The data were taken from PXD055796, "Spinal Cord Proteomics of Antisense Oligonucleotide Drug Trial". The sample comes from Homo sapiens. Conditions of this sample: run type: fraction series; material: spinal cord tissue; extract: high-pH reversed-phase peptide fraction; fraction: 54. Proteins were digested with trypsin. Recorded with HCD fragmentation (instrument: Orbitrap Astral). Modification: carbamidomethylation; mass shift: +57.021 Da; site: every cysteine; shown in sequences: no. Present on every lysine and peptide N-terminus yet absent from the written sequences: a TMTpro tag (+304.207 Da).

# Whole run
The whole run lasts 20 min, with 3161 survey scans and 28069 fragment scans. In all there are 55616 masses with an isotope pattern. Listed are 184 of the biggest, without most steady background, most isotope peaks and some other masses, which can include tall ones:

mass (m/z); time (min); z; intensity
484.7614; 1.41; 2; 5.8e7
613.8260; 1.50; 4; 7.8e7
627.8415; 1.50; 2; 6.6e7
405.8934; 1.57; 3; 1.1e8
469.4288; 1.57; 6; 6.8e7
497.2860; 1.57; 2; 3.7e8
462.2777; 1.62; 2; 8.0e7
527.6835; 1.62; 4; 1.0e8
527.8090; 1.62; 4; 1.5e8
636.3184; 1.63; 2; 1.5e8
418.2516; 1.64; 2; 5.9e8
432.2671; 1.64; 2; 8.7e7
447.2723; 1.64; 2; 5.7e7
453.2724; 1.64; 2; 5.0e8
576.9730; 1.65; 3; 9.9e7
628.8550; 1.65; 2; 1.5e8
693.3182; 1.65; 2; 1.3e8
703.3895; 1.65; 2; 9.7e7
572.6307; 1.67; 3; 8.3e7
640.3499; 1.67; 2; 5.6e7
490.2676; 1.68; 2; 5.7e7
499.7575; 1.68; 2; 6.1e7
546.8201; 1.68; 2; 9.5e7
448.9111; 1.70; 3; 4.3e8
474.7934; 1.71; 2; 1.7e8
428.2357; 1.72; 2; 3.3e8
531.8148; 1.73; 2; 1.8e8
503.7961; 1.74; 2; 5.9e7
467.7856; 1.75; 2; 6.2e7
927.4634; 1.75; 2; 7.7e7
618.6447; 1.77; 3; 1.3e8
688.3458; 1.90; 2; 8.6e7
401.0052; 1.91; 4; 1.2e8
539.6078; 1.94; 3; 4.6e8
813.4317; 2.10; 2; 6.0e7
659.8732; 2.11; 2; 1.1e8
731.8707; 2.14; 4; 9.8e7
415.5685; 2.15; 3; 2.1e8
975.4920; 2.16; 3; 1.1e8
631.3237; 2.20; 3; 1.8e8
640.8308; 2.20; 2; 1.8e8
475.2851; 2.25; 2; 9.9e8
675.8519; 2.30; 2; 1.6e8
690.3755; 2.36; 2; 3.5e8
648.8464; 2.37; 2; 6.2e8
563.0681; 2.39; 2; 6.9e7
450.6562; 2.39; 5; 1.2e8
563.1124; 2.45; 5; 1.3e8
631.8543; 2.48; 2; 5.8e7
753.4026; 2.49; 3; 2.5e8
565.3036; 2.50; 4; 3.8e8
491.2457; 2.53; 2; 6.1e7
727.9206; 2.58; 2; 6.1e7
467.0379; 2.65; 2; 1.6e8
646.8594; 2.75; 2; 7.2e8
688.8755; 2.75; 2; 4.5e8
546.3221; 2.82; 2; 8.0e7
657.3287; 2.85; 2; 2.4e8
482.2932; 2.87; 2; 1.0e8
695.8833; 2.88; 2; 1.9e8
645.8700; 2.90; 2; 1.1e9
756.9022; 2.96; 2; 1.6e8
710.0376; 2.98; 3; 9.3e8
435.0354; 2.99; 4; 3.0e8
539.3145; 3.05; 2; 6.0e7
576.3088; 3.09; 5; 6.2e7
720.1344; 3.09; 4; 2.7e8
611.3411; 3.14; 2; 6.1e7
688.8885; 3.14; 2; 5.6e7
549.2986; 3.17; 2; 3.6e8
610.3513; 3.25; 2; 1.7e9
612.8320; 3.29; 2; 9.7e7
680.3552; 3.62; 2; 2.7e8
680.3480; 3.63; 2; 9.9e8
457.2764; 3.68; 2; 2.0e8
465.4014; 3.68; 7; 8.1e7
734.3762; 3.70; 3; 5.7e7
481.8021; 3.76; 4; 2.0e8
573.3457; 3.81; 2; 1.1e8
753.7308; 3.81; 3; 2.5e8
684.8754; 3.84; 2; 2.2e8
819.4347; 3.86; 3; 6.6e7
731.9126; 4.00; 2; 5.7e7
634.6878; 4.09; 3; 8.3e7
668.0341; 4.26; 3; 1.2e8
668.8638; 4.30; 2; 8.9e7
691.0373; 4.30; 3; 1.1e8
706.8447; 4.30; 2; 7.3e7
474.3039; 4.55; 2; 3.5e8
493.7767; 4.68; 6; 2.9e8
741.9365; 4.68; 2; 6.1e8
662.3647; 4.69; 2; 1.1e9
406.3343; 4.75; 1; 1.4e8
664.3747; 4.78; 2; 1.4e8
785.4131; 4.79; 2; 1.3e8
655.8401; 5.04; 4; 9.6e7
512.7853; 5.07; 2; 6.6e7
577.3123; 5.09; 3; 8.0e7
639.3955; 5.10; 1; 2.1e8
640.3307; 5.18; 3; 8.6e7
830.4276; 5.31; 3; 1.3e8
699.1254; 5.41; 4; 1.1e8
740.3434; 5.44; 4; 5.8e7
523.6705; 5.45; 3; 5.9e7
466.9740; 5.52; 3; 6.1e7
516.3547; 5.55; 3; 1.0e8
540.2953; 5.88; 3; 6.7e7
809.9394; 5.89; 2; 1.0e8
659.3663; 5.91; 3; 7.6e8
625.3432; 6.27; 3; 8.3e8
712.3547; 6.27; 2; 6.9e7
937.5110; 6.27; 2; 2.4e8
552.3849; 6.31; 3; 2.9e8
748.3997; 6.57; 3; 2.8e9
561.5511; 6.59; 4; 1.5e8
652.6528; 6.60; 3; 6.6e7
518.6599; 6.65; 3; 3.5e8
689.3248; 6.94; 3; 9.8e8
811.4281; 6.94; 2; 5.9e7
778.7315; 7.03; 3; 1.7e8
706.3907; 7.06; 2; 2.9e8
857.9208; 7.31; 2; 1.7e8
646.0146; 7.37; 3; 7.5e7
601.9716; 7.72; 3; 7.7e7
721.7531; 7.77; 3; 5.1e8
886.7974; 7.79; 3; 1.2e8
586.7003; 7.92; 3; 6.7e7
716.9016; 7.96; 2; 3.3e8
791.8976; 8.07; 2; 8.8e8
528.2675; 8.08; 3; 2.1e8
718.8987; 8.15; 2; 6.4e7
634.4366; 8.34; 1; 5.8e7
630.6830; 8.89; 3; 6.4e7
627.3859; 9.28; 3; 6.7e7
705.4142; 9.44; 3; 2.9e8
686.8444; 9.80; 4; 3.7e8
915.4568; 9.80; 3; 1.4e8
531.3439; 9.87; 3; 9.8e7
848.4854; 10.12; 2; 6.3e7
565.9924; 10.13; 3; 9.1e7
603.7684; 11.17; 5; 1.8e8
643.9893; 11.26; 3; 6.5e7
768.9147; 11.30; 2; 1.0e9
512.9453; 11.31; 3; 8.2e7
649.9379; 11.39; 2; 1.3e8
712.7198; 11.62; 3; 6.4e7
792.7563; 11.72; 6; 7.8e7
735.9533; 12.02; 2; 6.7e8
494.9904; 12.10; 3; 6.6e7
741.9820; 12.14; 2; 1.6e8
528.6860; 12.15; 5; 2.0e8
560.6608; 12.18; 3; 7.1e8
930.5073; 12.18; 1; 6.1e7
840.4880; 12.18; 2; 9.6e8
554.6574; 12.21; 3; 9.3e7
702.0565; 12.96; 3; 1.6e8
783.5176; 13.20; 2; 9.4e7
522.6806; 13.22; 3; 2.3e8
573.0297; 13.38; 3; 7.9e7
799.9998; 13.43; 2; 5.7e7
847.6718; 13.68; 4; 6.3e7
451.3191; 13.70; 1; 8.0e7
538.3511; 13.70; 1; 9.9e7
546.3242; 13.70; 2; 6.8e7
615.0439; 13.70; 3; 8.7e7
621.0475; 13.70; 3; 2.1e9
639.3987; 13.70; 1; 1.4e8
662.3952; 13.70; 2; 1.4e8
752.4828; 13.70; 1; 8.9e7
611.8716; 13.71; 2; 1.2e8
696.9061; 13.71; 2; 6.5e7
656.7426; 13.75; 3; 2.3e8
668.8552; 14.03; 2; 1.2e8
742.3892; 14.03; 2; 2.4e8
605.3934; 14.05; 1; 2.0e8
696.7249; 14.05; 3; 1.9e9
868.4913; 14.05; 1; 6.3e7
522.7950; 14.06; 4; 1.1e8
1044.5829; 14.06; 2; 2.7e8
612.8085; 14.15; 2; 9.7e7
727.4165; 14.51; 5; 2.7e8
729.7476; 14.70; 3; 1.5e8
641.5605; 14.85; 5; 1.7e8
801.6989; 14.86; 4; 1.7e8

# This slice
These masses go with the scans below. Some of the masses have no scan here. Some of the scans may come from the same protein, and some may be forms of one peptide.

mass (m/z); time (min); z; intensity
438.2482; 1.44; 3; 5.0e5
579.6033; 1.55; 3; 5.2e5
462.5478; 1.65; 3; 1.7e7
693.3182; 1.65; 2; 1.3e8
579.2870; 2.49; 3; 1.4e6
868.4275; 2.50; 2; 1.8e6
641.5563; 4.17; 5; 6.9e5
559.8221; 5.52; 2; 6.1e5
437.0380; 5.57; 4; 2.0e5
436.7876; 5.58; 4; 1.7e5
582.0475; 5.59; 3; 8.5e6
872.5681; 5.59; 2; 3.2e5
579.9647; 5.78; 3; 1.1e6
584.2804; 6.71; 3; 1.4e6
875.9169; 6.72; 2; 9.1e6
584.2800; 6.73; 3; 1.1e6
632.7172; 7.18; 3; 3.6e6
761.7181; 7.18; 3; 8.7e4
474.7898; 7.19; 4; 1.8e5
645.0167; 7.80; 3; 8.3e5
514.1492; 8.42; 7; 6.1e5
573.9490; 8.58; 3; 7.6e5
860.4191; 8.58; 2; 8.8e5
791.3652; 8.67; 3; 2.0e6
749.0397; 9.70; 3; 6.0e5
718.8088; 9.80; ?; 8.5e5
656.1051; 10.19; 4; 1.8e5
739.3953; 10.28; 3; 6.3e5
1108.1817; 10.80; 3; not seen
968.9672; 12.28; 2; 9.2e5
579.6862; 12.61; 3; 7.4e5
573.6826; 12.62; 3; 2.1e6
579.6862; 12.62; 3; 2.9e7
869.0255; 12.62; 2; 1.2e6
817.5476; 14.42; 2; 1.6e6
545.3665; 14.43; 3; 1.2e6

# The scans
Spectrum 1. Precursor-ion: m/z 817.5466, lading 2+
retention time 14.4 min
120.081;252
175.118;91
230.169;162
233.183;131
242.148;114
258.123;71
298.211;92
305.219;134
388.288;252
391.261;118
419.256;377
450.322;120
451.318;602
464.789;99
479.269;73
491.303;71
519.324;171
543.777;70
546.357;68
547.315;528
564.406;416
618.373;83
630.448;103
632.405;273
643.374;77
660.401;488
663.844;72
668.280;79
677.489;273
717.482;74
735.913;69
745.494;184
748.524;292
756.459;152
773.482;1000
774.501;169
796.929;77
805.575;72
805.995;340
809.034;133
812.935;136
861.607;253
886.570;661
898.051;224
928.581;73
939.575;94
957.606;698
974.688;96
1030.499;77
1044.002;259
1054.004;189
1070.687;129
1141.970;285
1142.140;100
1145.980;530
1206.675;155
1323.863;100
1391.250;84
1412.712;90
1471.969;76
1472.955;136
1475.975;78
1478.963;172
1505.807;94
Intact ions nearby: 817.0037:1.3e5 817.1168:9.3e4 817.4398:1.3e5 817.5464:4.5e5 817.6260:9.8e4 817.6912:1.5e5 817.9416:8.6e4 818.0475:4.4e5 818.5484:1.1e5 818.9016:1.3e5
Candidates, best first: {"NQLLLALLK": "secure"}
From: Phosphatidylinositol 3,4,5-trisphosphate-dependent Rac exchanger 1 protein (PREX1, Q8TCU6)
What each peak is:
b4+ 773.482
b6+ 957.606
b5+ 886.570
y1+ 451.318
b2+ 547.315
b3+ 660.401
y2+ 564.406
b1+ 419.256
y4+ 748.524
y3+ 677.489
a3+ 632.405
y5+ 861.607
a2+ 519.324
b4-NH3+ 756.459
precursor-NH3++ 809.034
b7+ 1070.687
a1+ 391.261
int. QL 242.148
y6+ 974.688
int. LLA 298.211
b3-NH3+ 643.374

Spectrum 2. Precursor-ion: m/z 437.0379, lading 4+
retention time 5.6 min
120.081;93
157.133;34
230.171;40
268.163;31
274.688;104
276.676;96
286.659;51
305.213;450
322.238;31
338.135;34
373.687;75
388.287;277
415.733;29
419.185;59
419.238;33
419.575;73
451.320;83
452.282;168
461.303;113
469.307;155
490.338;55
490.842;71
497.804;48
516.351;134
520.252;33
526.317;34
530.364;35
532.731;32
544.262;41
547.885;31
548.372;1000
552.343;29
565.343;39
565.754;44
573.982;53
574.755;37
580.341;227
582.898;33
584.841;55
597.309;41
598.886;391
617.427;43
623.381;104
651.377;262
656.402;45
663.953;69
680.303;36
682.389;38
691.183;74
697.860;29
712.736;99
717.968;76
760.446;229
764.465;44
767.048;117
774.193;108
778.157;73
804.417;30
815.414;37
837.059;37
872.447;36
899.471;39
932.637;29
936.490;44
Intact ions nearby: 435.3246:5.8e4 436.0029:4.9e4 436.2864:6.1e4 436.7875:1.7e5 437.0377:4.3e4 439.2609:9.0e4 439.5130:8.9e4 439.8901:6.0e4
Candidates, best first: {"FQALKPK isolated at M+1": "secure"}
From: EH domain-containing protein 1 (EHD1, Q9H4M9)
What each peak is:
y2+ 548.372
intact tag 305.213
b5++ 598.886
b3+ 651.377
b2+ 580.341
b1+ 452.282
a3+ 623.381
y2++ 274.688
immonium F 120.081
y1+ 451.320
y3++ 490.842
b4+ 764.465
int. ALK 617.427
y2-H2O+ 530.364
y5++ 582.898
a2+ 552.343

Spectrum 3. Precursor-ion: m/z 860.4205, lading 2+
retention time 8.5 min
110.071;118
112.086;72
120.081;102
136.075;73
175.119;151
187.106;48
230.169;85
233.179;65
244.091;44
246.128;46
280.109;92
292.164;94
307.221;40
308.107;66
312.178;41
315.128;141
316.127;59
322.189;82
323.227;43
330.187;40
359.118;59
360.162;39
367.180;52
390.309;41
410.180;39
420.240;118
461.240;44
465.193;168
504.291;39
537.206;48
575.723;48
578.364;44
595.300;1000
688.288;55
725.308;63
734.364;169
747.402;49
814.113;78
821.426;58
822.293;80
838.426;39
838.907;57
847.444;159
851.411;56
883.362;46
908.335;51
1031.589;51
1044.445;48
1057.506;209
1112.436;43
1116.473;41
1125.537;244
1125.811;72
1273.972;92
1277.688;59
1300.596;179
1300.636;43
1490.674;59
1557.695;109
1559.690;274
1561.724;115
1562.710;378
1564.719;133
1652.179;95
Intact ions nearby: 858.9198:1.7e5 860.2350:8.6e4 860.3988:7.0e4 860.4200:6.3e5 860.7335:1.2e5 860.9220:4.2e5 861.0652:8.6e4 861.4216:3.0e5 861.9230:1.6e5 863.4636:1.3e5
Candidates, best first: {"DNEALYDICFR": "secure"}
From: Tubulin beta-2B chain (TUBB2B, Q9BVA1) (or a close relative)
What each peak is:
y4+ 595.300
b7+ 1125.537
y8+ 1057.506
y10+ 1300.596
b4+ 734.364
y3-NH3+ 465.193
b5+ 847.444
y1+ 175.119
int. NEA 315.128
b1+ 420.240
immonium F 120.081
int. CF-CO 280.109
y2+ 322.189
immonium Y 136.075
immonium R-NH3 112.086
int. CF 308.107
precursor-H2O++ 851.411
int. NE 244.091

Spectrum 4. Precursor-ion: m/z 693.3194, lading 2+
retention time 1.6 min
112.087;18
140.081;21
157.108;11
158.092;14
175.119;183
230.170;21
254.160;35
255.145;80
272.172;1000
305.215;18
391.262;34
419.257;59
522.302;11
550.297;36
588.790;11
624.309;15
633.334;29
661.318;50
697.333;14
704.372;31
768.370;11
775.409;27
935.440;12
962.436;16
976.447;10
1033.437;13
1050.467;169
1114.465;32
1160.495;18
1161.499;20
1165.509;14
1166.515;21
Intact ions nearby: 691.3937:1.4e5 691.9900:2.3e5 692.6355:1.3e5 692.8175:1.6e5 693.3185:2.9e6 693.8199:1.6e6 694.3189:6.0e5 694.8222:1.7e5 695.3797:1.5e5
Candidates, best first: {"NMM[Oxidation]AACDPR": "probable"}
From: Tubulin beta-2B chain (TUBB2B, Q9BVA1) (or a close relative)
What each peak is:
y2+ 272.172
y1+ 175.119
b7-CH4SO+ 1050.467
y2-NH3+ 255.145
b1+ 419.257
precursor-CH4SO++ 661.318
b2+ 550.297
y2-H2O+ 254.160
a1+ 391.262
b7+ 1114.465
b4-CH4SO+ 704.372
b3-CH4SO+ 633.334
b5-CH4SO+ 775.409
immonium R-NH3 112.087
intact tag 305.215
b3+ 697.333
y1-NH3+ 158.092
b6-CH4SO+ 935.440
b4+ 768.370
a2+ 522.302
y1-H2O+ 157.108

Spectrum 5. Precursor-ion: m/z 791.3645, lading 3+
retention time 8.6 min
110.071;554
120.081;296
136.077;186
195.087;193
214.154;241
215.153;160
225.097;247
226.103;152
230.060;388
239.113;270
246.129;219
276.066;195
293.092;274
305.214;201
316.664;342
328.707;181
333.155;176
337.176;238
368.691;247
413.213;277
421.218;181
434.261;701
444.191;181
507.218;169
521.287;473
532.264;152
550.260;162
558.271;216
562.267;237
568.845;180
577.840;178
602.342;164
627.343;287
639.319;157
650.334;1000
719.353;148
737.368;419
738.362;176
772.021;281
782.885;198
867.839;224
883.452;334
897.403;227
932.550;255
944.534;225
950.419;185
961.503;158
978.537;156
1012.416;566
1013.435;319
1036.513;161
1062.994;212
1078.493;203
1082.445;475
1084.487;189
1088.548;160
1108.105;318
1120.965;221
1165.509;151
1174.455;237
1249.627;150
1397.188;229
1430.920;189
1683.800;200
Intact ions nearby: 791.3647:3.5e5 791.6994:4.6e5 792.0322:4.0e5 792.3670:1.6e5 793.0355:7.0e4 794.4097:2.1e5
Candidates, best first: {"ESESCDCLQGFQLTHSLG": "favoured"}
From: Tubulin beta-2B chain (TUBB2B, Q9BVA1) (or a close relative), if the peptide is right
What each peak is:
b3+ 650.334
b1+ 434.261
b6+ 1012.416
immonium H 110.071
b2+ 521.287
b4+ 737.368
immonium F 120.081
y6+ 627.343
y4+ 413.213
b5+ 897.403
intact tag 305.214
int. QGF 333.155
y13++ 738.362
b4-H2O+ 719.353

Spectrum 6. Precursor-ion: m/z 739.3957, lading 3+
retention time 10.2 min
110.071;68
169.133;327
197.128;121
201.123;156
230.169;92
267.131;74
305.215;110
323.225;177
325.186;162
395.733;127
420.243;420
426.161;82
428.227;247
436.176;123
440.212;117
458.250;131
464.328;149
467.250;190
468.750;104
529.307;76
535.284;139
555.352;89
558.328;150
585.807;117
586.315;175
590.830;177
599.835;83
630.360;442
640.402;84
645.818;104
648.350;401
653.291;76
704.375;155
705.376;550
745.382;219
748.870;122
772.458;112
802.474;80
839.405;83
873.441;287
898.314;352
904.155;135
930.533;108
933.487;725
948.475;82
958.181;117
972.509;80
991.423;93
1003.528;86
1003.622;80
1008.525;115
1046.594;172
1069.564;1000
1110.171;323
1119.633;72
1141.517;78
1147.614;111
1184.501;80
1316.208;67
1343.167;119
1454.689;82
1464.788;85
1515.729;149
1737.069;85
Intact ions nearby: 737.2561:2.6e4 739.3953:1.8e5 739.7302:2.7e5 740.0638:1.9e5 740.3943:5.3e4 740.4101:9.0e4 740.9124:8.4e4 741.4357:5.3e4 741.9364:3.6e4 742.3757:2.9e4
Candidates, best first: {"DLN[Deamidated]GIDLTPVQDTPVASR": "secure"}
From: Axin interactor, dorsalization-associated protein (AIDA, Q96BJ3)
What each peak is:
y10+ 1069.564
b6+ 933.487
b4+ 705.376
y6+ 630.360
b1+ 420.243
b3+ 648.350
int. PV-CO 169.133
y8+ 873.441
y7+ 745.382
int. PVQ 325.186
y10++ 535.284
int. PV 197.128
y11++ 585.807
int. PVQD 440.212
b8+ 1147.614
intact tag 305.215
y9+ 972.509
y5+ 529.307

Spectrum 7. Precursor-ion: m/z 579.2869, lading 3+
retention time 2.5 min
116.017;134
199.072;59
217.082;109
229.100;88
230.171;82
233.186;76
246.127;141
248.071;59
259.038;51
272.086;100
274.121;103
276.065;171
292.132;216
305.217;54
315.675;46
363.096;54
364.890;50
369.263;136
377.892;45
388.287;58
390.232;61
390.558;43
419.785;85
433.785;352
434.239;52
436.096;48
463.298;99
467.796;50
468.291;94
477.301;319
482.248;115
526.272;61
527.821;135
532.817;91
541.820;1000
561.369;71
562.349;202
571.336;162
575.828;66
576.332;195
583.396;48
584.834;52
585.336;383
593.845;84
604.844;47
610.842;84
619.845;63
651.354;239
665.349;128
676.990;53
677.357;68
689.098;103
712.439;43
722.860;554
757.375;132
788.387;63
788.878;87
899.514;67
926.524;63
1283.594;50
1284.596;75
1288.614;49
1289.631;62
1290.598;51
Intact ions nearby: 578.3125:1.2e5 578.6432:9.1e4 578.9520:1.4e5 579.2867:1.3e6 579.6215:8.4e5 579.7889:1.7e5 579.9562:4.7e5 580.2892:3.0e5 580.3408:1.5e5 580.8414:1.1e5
Candidates, best first: {"KESESCDCL": "secure"}
From: Tubulin beta-2B chain (TUBB2B, Q9BVA1) (or a close relative)
What each peak is:
b4++ 541.820
b7++ 722.860
b5++ 585.336
b2++ 433.785
b3++ 477.301
y2+ 292.132
b5-H2O++ 576.332
int. CD 276.065
b1++ 369.263
b6++ 665.349
int. ES 217.082
y2-H2O+ 274.121
b3-H2O++ 468.291
b4-H2O++ 532.817
int. SC 248.071
int. ES-H2O 199.072
intact tag 305.217
int. SCD 363.096
int. CDC 436.096

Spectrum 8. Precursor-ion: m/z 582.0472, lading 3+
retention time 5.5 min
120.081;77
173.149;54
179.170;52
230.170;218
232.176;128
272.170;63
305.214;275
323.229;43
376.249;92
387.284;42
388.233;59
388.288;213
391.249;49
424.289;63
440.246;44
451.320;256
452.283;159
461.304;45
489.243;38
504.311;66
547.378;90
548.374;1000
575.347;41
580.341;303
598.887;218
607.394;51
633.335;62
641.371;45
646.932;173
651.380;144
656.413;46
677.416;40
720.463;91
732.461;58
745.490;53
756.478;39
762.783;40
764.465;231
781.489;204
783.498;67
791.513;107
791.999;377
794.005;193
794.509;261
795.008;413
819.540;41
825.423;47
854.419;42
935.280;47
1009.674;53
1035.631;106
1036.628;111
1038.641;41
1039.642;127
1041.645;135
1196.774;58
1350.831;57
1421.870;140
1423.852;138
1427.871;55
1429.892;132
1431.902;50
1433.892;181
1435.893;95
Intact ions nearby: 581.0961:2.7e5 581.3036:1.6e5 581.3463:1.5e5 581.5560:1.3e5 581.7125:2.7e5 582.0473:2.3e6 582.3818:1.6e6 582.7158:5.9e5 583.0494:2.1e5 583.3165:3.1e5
Candidates, best first: {"FQALKPK": "secure"}
From: EH domain-containing protein 1 (EHD1, Q9H4M9)
What each peak is:
y2+ 548.374
b2+ 580.341
intact tag 305.214
y1+ 451.320
b4+ 764.465
b5++ 598.887
y6++ 646.932
b1+ 452.283
b3+ 651.380
y4++ 547.378
immonium F 120.081
a1+ 424.289
b5+ 1196.774
int. QALK 745.490

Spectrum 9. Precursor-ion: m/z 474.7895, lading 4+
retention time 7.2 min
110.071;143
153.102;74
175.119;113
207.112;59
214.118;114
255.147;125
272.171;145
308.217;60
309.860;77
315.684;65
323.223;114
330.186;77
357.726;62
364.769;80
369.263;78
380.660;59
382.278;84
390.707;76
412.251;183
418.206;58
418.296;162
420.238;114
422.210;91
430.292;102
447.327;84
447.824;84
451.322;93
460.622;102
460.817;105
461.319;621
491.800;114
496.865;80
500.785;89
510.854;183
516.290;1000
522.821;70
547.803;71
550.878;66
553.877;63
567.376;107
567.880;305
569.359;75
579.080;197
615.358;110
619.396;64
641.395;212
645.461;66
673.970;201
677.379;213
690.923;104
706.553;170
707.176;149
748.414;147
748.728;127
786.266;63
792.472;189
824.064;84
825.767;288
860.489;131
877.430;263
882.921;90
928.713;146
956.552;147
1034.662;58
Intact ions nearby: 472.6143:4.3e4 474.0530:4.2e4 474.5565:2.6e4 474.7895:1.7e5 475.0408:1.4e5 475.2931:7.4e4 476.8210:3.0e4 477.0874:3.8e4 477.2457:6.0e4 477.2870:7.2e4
Candidates, best first: {"KLAVNM[Oxidation]VPFPR": "secure"}
From: Tubulin beta-2B chain (TUBB2B, Q9BVA1) (or a close relative)
What each peak is:
y4+ 516.290
b3++ 461.319
b5++ 567.880
b6++ 641.395
b4++ 510.854
y2+ 272.171
y2-NH3+ 255.147
y1+ 175.119
y5+ 615.358
b7++ 690.923
b1++ 369.263

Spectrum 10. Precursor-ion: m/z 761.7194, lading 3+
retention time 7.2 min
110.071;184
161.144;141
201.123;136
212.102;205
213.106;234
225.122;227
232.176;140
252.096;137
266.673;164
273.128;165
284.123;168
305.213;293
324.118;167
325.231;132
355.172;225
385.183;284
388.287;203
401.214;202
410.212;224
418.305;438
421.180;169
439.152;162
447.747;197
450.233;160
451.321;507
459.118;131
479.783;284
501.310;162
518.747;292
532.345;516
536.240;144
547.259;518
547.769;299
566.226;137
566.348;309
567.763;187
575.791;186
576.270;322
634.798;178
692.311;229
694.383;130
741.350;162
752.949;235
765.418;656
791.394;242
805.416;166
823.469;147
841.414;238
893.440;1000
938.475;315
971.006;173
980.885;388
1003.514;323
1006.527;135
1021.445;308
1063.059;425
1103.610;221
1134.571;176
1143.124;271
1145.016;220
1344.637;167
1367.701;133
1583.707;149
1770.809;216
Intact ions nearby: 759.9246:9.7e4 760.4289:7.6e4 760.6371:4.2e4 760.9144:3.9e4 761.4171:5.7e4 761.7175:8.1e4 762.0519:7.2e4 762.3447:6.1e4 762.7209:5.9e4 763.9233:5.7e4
Candidates, best first: {"INMDDLQPNENEDK": "probable"}
From: Voltage-dependent L-type calcium channel subunit alpha-1C (CACNA1C, Q13936)
What each peak is:
b5+ 893.440
b2+ 532.345
y1+ 451.321
b1+ 418.305
y5+ 938.475
y2+ 566.348
intact tag 305.213
b7+ 1134.571
b6+ 1006.527

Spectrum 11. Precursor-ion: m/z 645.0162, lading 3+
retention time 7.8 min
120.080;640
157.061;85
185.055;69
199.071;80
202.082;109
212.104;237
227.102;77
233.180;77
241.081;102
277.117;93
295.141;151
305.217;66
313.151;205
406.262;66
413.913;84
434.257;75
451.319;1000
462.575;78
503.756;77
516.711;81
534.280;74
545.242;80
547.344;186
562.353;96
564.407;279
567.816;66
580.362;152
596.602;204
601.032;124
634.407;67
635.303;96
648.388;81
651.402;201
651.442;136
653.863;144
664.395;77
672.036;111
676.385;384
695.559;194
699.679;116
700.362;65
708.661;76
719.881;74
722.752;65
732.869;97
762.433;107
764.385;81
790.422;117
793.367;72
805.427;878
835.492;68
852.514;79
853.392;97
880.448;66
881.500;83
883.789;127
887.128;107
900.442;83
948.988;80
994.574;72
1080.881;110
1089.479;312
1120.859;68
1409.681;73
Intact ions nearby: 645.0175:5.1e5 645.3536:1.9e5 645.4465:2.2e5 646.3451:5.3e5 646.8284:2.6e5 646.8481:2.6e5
Candidates, best first: {"EIEEFESNSLK": "secure"}
From: Dual specificity calcium/calmodulin-dependent 3',5'-cyclic nucleotide phosphodiesterase 1C (PDE1C, Q14123)
What each peak is:
y1+ 451.319
b4+ 805.427
immonium F 120.080
b3+ 676.385
y2+ 564.407
b2+ 547.344
y3+ 651.442
int. SN 202.082
int. EF 277.117
a3+ 648.388
y5+ 852.514
b1+ 434.257
y5-NH3+ 835.492
y3-NH3+ 634.407
a1+ 406.262
intact tag 305.217

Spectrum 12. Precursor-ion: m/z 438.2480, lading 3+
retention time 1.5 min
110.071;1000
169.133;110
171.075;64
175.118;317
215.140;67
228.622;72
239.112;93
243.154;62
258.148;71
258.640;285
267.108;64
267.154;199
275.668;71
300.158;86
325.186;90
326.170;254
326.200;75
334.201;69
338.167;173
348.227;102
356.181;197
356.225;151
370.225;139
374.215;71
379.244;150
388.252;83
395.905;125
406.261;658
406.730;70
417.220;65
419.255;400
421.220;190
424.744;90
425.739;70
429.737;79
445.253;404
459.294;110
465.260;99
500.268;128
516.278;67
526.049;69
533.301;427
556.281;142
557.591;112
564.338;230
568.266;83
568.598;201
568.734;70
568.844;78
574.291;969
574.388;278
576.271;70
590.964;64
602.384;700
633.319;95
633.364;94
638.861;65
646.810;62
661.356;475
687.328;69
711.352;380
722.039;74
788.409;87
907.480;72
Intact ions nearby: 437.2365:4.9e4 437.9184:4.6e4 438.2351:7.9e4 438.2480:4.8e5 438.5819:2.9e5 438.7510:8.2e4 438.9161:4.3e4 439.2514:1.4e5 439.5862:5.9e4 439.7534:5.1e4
Candidates, best first: {"TPVHEAAQR": "secure"}
From: Ankyrin repeat and SOCS box protein 13 (ASB13, Q8WXK3)
What each peak is:
immonium H 110.071
y5+ 574.291
b3+ 602.384
b1+ 406.261
y4+ 445.253
y6+ 711.352
y1+ 175.118
a3+ 574.388
y6++ 356.181
y5-H2O+ 556.281
b4++ 370.225
int. HE-CO 239.112
y8+ 907.480
y3+ 374.215
b5-H2O++ 425.739
int. HE 267.108

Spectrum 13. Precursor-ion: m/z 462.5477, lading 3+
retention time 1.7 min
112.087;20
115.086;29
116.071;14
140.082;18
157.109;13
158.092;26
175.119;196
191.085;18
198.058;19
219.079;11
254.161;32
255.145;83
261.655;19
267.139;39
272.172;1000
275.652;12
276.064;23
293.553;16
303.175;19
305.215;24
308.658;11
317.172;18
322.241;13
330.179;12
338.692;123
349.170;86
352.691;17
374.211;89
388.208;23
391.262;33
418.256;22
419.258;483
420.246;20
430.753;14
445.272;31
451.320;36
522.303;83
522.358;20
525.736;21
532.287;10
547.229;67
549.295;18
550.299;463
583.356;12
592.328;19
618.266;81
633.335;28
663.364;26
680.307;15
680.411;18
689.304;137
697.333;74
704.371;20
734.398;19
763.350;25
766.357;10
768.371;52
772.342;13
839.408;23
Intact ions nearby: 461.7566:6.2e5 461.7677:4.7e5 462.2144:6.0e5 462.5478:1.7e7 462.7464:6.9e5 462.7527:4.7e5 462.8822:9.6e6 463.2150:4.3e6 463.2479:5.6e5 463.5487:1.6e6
Same neutral mass as scan 4, in a different charge state and at about the same time. The peaks in common include that scan's b1+, b2+, b3+, b4+, y1+ and y2+.
Candidates, best first: {"NMM[Oxidation]AACDPR": "secure"}
From: Tubulin beta-2B chain (TUBB2B, Q9BVA1) (or a close relative)
What each peak is:
y2+ 272.172
b1+ 419.258
b2+ 550.299
y1+ 175.119
y6+ 689.304
y2-NH3+ 255.145
a2+ 522.303
y5+ 618.266
b3+ 697.333
y4+ 547.229
b4+ 768.371
a1+ 391.262
y2-H2O+ 254.161
b3-CH4SO+ 633.335
y1-NH3+ 158.092
intact tag 305.215
b5+ 839.408
int. CD 276.064
immonium R-NH3 112.087
b4-CH4SO+ 704.371
int. M[Oxidation]A-CO 191.085
b3-NH3+ 680.307
y7-CH4SO+ 772.342
y1-H2O+ 157.109
int. M[Oxidation]A 219.079
b2-H2O+ 532.287

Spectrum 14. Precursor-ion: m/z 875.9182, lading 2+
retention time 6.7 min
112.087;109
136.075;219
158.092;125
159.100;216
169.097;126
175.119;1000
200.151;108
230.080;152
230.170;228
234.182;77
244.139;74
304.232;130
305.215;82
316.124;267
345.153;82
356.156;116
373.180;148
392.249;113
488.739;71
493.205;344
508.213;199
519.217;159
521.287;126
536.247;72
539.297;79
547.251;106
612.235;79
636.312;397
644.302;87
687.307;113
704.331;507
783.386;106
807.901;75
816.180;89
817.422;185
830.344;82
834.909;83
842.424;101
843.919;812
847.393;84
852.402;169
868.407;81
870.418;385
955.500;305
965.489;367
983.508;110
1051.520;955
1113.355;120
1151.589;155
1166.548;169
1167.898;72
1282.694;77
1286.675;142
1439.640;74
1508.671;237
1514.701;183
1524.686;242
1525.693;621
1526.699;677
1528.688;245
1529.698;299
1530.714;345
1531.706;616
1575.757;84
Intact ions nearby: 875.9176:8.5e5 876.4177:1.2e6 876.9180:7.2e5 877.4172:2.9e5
Candidates, best first: {"SEDFSLPAYM[Oxidation]DR": "secure"}
From: Cytochrome c oxidase subunit 4 isoform 1, mitochondrial (COX4I1, P13073)
What each peak is:
y1+ 175.119
y9-CH4SO+ 1051.520
precursor-CH4SO++ 843.919
b3+ 636.312
b5+ 870.418
b6-H2O+ 965.489
a6+ 955.500
immonium Y 136.075
y7-CH4SO+ 817.422
b5-H2O+ 852.402
y10-CH4SO+ 1166.548
b8+ 1151.589
y3-CH4SO+ 373.180
b2+ 521.287
y1-NH3+ 158.092
b1+ 392.249
b6+ 983.508
immonium R-NH3 112.087
b4+ 783.386
a5+ 842.424
intact tag 305.215
y4-CH4SO+ 536.247

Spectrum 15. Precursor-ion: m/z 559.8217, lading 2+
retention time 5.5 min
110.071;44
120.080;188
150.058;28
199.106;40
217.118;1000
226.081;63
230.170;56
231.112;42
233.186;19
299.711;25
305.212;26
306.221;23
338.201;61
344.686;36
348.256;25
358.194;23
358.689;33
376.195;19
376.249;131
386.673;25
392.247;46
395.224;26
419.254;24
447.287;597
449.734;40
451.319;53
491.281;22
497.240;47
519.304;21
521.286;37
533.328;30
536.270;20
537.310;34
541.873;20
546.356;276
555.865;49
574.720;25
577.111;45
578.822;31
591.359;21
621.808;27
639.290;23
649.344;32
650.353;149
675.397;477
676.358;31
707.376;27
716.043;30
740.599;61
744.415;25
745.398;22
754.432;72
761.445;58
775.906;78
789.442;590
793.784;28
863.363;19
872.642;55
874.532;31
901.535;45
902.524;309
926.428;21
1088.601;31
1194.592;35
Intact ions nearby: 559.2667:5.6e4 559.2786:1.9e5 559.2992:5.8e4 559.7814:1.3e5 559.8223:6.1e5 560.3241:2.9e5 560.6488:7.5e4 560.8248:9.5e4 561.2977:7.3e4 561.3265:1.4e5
Candidates, best first: {"AAVENLPT": "secure"}
From: Importin subunit beta-1 (KPNB1, Q14974)
What each peak is:
y2+ 217.118
b2+ 447.287
b5+ 789.442
b4+ 675.397
b6+ 902.524
b3+ 546.356
b1+ 376.249
a5+ 761.445
y2-H2O+ 199.106
a6+ 874.532
intact tag 305.212
a1+ 348.256

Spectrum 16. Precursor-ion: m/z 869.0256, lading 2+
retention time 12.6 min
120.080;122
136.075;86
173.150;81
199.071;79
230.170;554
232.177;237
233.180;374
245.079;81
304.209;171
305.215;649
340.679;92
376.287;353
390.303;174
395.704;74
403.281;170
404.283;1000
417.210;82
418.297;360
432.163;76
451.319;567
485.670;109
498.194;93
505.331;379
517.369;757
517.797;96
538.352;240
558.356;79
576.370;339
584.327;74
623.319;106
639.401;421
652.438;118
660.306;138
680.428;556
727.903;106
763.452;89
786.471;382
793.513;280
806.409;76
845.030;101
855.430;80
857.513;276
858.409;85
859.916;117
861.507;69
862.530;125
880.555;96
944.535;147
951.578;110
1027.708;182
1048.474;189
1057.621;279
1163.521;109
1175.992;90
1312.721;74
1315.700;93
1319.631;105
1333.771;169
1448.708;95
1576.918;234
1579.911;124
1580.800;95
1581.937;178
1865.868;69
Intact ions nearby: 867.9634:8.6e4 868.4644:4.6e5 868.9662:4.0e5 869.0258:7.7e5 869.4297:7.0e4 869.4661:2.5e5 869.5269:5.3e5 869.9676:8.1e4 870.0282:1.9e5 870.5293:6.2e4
Candidates, best first: {"VLYLSAFTSK": "secure"}
From: Thy-1 membrane glycoprotein (THY1, P04216)
What each peak is:
b1+ 404.283
b2+ 517.369
intact tag 305.215
y1+ 451.319
b3+ 680.428
y3+ 639.401
y4+ 786.471
a1+ 376.287
b4+ 793.513
y7+ 1057.621
y5+ 857.513
y2+ 538.352
y9+ 1333.771
y6+ 944.535
b5-H2O+ 862.530
immonium F 120.080
a3+ 652.438
b6+ 951.578
b5+ 880.555
immonium Y 136.075

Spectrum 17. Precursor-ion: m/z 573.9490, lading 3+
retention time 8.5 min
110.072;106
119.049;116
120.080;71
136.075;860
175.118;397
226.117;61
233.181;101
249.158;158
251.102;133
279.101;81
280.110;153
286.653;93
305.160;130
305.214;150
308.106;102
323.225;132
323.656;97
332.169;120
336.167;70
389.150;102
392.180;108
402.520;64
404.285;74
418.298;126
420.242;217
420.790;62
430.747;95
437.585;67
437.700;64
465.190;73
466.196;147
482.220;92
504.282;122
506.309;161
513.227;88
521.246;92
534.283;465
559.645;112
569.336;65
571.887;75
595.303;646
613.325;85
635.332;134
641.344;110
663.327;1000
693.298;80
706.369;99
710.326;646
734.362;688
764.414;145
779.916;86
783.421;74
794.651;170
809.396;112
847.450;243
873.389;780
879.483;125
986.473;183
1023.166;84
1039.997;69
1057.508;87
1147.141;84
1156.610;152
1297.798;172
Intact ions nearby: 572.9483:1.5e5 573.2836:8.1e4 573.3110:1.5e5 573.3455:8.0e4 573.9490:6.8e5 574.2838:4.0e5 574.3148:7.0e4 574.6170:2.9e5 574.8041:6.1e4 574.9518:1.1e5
The same neutral mass as scan 3, in a different charge state and at about the same time. Shared peaks include that scan's b1+, b4+, b5+, y1+, y4+ and y8+.
Candidates, best first: {"DNEALYDICFR": "secure"}
From: Tubulin beta-2B chain (TUBB2B, Q9BVA1) (or a close relative)
What each peak is:
b3+ 663.327
immonium Y 136.075
y6+ 873.389
b4+ 734.362
y4+ 595.303
y5+ 710.326
b2+ 534.283
y1+ 175.118
b5+ 847.450
b1+ 420.242
y7+ 986.473
int. CF-CO 280.110
intact tag 305.214
a3+ 635.332
y2-NH3+ 305.160
int. LYD 392.180
int. CF 308.106
int. DIC 389.150
a4+ 706.369
y3+ 482.220
y8+ 1057.508
y5-NH3+ 693.298
y3-NH3+ 465.190
immonium F 120.080

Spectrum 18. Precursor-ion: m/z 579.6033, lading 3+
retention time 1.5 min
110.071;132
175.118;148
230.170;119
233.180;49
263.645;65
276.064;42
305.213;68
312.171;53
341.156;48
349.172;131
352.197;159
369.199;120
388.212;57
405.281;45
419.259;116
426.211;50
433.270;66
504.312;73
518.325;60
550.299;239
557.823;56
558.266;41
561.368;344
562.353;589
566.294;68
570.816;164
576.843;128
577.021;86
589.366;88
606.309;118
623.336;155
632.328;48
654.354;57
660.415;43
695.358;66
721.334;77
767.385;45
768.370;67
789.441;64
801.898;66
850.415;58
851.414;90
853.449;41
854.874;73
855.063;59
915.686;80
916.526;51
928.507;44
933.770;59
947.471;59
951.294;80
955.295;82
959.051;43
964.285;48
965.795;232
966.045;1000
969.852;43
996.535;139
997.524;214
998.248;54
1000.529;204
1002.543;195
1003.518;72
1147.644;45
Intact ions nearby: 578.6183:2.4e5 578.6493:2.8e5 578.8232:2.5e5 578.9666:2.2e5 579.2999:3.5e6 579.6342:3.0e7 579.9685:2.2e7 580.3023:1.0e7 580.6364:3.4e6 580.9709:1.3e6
Relative to scan 4, the neutral mass is about 351.16 Da heavier. Recurring here: that scan's b1+, b2+, b4+ and y1+. Moved by the same mass: scan 4's y2+ to 623.336 (y5+ here).
Candidates, best first: {"NMM[Oxidation]AACDPR[Deamidated]HGR": "favoured", "NM[Oxidation]MAACDPR[Deamidated]HGR": "outside chance"}
From: Tubulin beta-2B chain (TUBB2B, Q9BVA1) (or a close relative)
What each peak is, assuming the first:
b2+ 550.299
y5+ 623.336
y1+ 175.118
immonium H 110.071
y3+ 369.199
y5-NH3+ 606.309
b1+ 419.259
y6-NH3+ 721.334
intact tag 305.213
b4+ 768.370
y4++ 263.645
y5++ 312.171
precursor-CH4SO+++ 558.266

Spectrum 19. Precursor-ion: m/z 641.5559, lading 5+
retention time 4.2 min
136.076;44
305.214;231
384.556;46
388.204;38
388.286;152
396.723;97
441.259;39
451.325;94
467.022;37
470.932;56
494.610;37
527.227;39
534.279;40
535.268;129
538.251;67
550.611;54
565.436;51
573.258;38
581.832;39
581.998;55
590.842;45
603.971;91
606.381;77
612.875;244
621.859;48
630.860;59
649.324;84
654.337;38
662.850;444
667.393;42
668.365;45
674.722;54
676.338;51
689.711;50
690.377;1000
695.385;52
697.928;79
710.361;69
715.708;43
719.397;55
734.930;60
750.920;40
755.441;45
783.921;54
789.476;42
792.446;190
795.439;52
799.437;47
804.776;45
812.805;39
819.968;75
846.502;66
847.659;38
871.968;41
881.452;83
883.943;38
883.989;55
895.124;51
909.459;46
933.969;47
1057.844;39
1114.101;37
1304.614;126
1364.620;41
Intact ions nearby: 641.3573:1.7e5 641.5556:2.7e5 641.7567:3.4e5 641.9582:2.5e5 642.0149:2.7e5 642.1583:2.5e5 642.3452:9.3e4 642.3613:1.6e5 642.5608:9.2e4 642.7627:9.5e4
Candidates, best first: {"NDDDQKIEQDGIKPEDK": "secure"}
From: Neuromodulin (GAP43, P17677)
What each peak is:
b6++ 662.850
y5++ 612.875
intact tag 305.214
y4+ 792.446
y4++ 396.723
y1+ 451.325
b3+ 649.324
y7++ 697.928
b7++ 719.397
y10++ 883.989
b8++ 783.921
y3+ 695.385
b11++ 933.969
b13+++ 804.776
y8++ 755.441
int. DQKI 789.476
b2+ 534.279
b6-NH3++ 654.337
y4-NH3++ 388.204

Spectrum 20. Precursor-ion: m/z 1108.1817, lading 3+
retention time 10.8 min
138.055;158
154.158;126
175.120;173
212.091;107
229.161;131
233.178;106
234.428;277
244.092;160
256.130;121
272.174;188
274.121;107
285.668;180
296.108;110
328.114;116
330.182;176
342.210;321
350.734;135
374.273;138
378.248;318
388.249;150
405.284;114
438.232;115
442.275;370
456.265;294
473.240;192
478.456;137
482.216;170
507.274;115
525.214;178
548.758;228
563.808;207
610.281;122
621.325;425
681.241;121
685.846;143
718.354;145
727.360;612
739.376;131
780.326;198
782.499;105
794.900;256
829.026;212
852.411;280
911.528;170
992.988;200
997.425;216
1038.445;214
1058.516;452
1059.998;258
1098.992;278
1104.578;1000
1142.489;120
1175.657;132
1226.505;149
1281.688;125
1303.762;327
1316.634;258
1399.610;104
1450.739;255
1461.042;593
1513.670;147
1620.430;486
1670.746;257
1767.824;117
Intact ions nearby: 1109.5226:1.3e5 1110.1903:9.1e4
Candidates, best first: {"HQLVENTDETYCIDNEALYDICFR": "favoured"}
From: Tubulin beta-2B chain (TUBB2B, Q9BVA1) (or a close relative), if the peptide is right
What each peak is:
b10-H2O++ 727.360
b8++ 621.325
b1+ 442.275
b3++ 342.210
b5++ 456.265
b15-H2O++ 1059.998
y13-H2O+ 1670.746
b7++ 563.808
b2++ 285.668
y1+ 175.120
b5+ 911.528
y3+ 482.216
b9++ 685.846
b4+ 782.499

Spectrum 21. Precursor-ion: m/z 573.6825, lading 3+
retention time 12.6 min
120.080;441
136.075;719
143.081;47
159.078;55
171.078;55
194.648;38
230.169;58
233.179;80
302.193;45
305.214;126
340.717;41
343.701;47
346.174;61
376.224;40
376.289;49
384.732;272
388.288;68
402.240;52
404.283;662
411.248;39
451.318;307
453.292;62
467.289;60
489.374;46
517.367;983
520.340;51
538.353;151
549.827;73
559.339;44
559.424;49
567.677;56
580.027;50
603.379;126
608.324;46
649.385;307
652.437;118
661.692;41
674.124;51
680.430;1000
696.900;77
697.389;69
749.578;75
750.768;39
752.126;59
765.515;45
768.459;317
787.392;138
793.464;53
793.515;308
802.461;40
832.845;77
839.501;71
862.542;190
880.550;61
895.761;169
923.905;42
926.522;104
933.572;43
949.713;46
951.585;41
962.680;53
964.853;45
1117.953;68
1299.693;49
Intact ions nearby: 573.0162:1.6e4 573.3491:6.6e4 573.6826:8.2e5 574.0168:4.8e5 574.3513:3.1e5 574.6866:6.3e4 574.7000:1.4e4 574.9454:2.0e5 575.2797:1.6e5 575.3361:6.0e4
Relative to scan 16, this peptide measures about 18.01 Da lighter. Recurring here: that scan's b1+, b2+, b3+, b4+, b5+, b6+, y1+ and y2+. Shifted by that mass: that scan's y4+ to 768.459, y5+ to 839.501, y6+ to 926.522.
Candidates, best first: {"VLYLSAFT[Dehydrated]SK": "probable"}
From: Thy-1 membrane glycoprotein (THY1, P04216)
What each peak is:
b3+ 680.430
b2+ 517.367
immonium Y 136.075
b1+ 404.283
immonium F 120.080
y4+ 768.459
b4+ 793.515
y1+ 451.318
y4++ 384.732
b5-H2O+ 862.542
y2+ 538.353
y3-H2O+ 603.379
intact tag 305.214
a3+ 652.437
y6+ 926.522
y5+ 839.501
b5+ 880.550
precursor-H2O+++ 567.677
int. SA 159.078
int. T[Dehydrated]S 171.078
y2-H2O+ 520.340
a1+ 376.289
int. T[Dehydrated]S-CO 143.081
a2+ 489.374
y3-H2O++ 302.193
a4+ 765.515
b6-H2O+ 933.572
b6+ 951.585
y4-NH3++ 376.224
y5-H2O++ 411.248

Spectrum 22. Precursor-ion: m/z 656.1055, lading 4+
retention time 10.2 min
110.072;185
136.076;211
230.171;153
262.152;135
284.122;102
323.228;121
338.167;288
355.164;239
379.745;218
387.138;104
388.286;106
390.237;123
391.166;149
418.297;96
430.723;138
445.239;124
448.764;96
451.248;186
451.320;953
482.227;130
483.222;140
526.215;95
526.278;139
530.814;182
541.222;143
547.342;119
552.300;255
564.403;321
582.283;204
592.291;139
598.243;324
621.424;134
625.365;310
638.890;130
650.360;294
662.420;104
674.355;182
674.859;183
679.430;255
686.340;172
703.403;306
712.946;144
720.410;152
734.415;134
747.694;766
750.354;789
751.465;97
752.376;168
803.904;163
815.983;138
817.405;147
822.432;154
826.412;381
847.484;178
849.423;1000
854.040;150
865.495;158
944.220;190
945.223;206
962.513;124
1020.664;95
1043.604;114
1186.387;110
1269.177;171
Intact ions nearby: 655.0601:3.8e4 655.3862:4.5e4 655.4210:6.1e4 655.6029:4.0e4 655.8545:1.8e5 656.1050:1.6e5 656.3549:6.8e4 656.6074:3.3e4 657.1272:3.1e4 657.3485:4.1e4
Candidates, best first: {"GDDTGVLLPTPGEAQDADLK isolated at M+1": "probable"}
From: IgG receptor FcRn large subunit p51 (FCGRT, P55899)
What each peak is:
b6+ 849.423
y1+ 451.320
b5+ 750.354
int. PGEAQD 598.243
y2+ 564.403
y3+ 679.430
y10++ 13C 674.859
y10++ 674.355
y5-H2O+ 847.484
y5+ 865.495
int. PGEAQ 483.222
b3+ 592.291
int. PTPGE 482.227
b7+ 962.513
int. PGE 284.122

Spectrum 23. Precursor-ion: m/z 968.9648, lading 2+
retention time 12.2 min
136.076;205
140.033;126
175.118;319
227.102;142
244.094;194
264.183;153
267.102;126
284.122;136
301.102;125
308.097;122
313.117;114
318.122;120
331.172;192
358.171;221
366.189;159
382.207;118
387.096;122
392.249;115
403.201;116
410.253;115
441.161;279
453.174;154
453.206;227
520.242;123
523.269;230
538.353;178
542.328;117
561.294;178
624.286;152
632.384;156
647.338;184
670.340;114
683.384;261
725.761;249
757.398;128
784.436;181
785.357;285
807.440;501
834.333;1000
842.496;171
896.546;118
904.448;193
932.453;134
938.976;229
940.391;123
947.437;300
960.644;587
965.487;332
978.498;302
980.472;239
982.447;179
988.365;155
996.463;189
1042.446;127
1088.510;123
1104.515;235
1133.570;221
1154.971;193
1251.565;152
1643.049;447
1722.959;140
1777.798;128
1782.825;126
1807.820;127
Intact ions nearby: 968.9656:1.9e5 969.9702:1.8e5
Candidates, best first: {"SDYDMVDYLNELR": "probable"}
From: Importin subunit beta-1 (KPNB1, Q14974)
What each peak is:
y6+ 807.440
y1+ 175.118
immonium Y 136.076
b1+ 392.249
b3+ 670.340

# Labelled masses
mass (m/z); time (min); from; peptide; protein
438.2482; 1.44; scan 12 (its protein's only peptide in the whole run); TPVHEAAQR; ASB13 (rests on one peptide)
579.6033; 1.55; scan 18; NMM[Oxidation]AACDPR[Deamidated]HGR (site uncertain); TUBB2B (or a close relative)
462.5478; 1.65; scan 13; NMM[Oxidation]AACDPR; TUBB2B (or a close relative)
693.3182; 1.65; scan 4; NMM[Oxidation]AACDPR; TUBB2B (or a close relative)
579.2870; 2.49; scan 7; KESESCDCL; TUBB2B (or a close relative)
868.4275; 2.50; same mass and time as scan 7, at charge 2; KESESCDCL; TUBB2B (or a close relative)
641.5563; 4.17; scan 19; NDDDQKIEQDGIKPEDK; GAP43
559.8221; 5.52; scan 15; AAVENLPT; KPNB1
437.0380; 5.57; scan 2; FQALKPK isolated at M+1; EHD1
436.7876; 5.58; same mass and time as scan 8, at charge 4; FQALKPK; EHD1
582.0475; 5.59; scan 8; FQALKPK; EHD1
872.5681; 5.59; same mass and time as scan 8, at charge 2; FQALKPK; EHD1
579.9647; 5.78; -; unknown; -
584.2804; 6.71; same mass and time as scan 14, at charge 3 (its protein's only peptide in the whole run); SEDFSLPAYM[Oxidation]DR; COX4I1 (rests on one peptide)
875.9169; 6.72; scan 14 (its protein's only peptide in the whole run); SEDFSLPAYM[Oxidation]DR; COX4I1 (rests on one peptide)
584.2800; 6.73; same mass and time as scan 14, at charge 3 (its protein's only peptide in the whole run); SEDFSLPAYM[Oxidation]DR; COX4I1 (rests on one peptide)
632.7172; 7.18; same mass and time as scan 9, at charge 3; KLAVNM[Oxidation]VPFPR; TUBB2B (or a close relative)
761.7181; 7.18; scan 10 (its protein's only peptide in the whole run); INMDDLQPNENEDK; CACNA1C (rests on one peptide)
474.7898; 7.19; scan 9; KLAVNM[Oxidation]VPFPR; TUBB2B (or a close relative)
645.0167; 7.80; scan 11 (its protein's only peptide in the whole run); EIEEFESNSLK; PDE1C (rests on one peptide)
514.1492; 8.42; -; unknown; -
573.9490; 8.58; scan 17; DNEALYDICFR; TUBB2B (or a close relative)
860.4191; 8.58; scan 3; DNEALYDICFR; TUBB2B (or a close relative)
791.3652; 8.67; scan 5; ESESCDCLQGFQLTHSLG (uncertain); TUBB2B (or a close relative), if the peptide is right
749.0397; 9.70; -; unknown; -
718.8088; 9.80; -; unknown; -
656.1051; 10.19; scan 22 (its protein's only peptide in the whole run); GDDTGVLLPTPGEAQDADLK isolated at M+1; FCGRT (rests on one peptide)
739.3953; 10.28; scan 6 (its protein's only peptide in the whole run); DLN[Deamidated]GIDLTPVQDTPVASR; AIDA (rests on one peptide)
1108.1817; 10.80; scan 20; HQLVENTDETYCIDNEALYDICFR (uncertain); TUBB2B (or a close relative), if the peptide is right
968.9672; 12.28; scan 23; SDYDMVDYLNELR; KPNB1
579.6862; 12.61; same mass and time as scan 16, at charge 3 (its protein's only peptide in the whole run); VLYLSAFTSK; THY1 (rests on one peptide)
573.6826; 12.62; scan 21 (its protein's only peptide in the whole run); VLYLSAFT[Dehydrated]SK; THY1 (rests on one peptide)
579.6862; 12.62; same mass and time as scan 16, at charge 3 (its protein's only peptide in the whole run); VLYLSAFTSK; THY1 (rests on one peptide)
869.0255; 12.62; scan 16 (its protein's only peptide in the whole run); VLYLSAFTSK; THY1 (rests on one peptide)
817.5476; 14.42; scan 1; NQLLLALLK; PREX1
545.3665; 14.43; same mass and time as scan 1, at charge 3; NQLLLALLK; PREX1

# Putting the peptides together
- Scans 3, 4, 7, 9, 13, 17 and 18: 5 peptides of Tubulin beta-2B chain (TUBB2B, Q9BVA1). These scans cover residues 122-130, 203-213, 252-262 and 298-309 of its 445 residues. Each could also come from a close relative. Scans 5 and 20 may belong here too.
- Scans 15 and 23: 2 peptides of Importin subunit beta-1 (KPNB1, Q14974). These scans cover residues 28-35 and 750-762 of its 876 residues.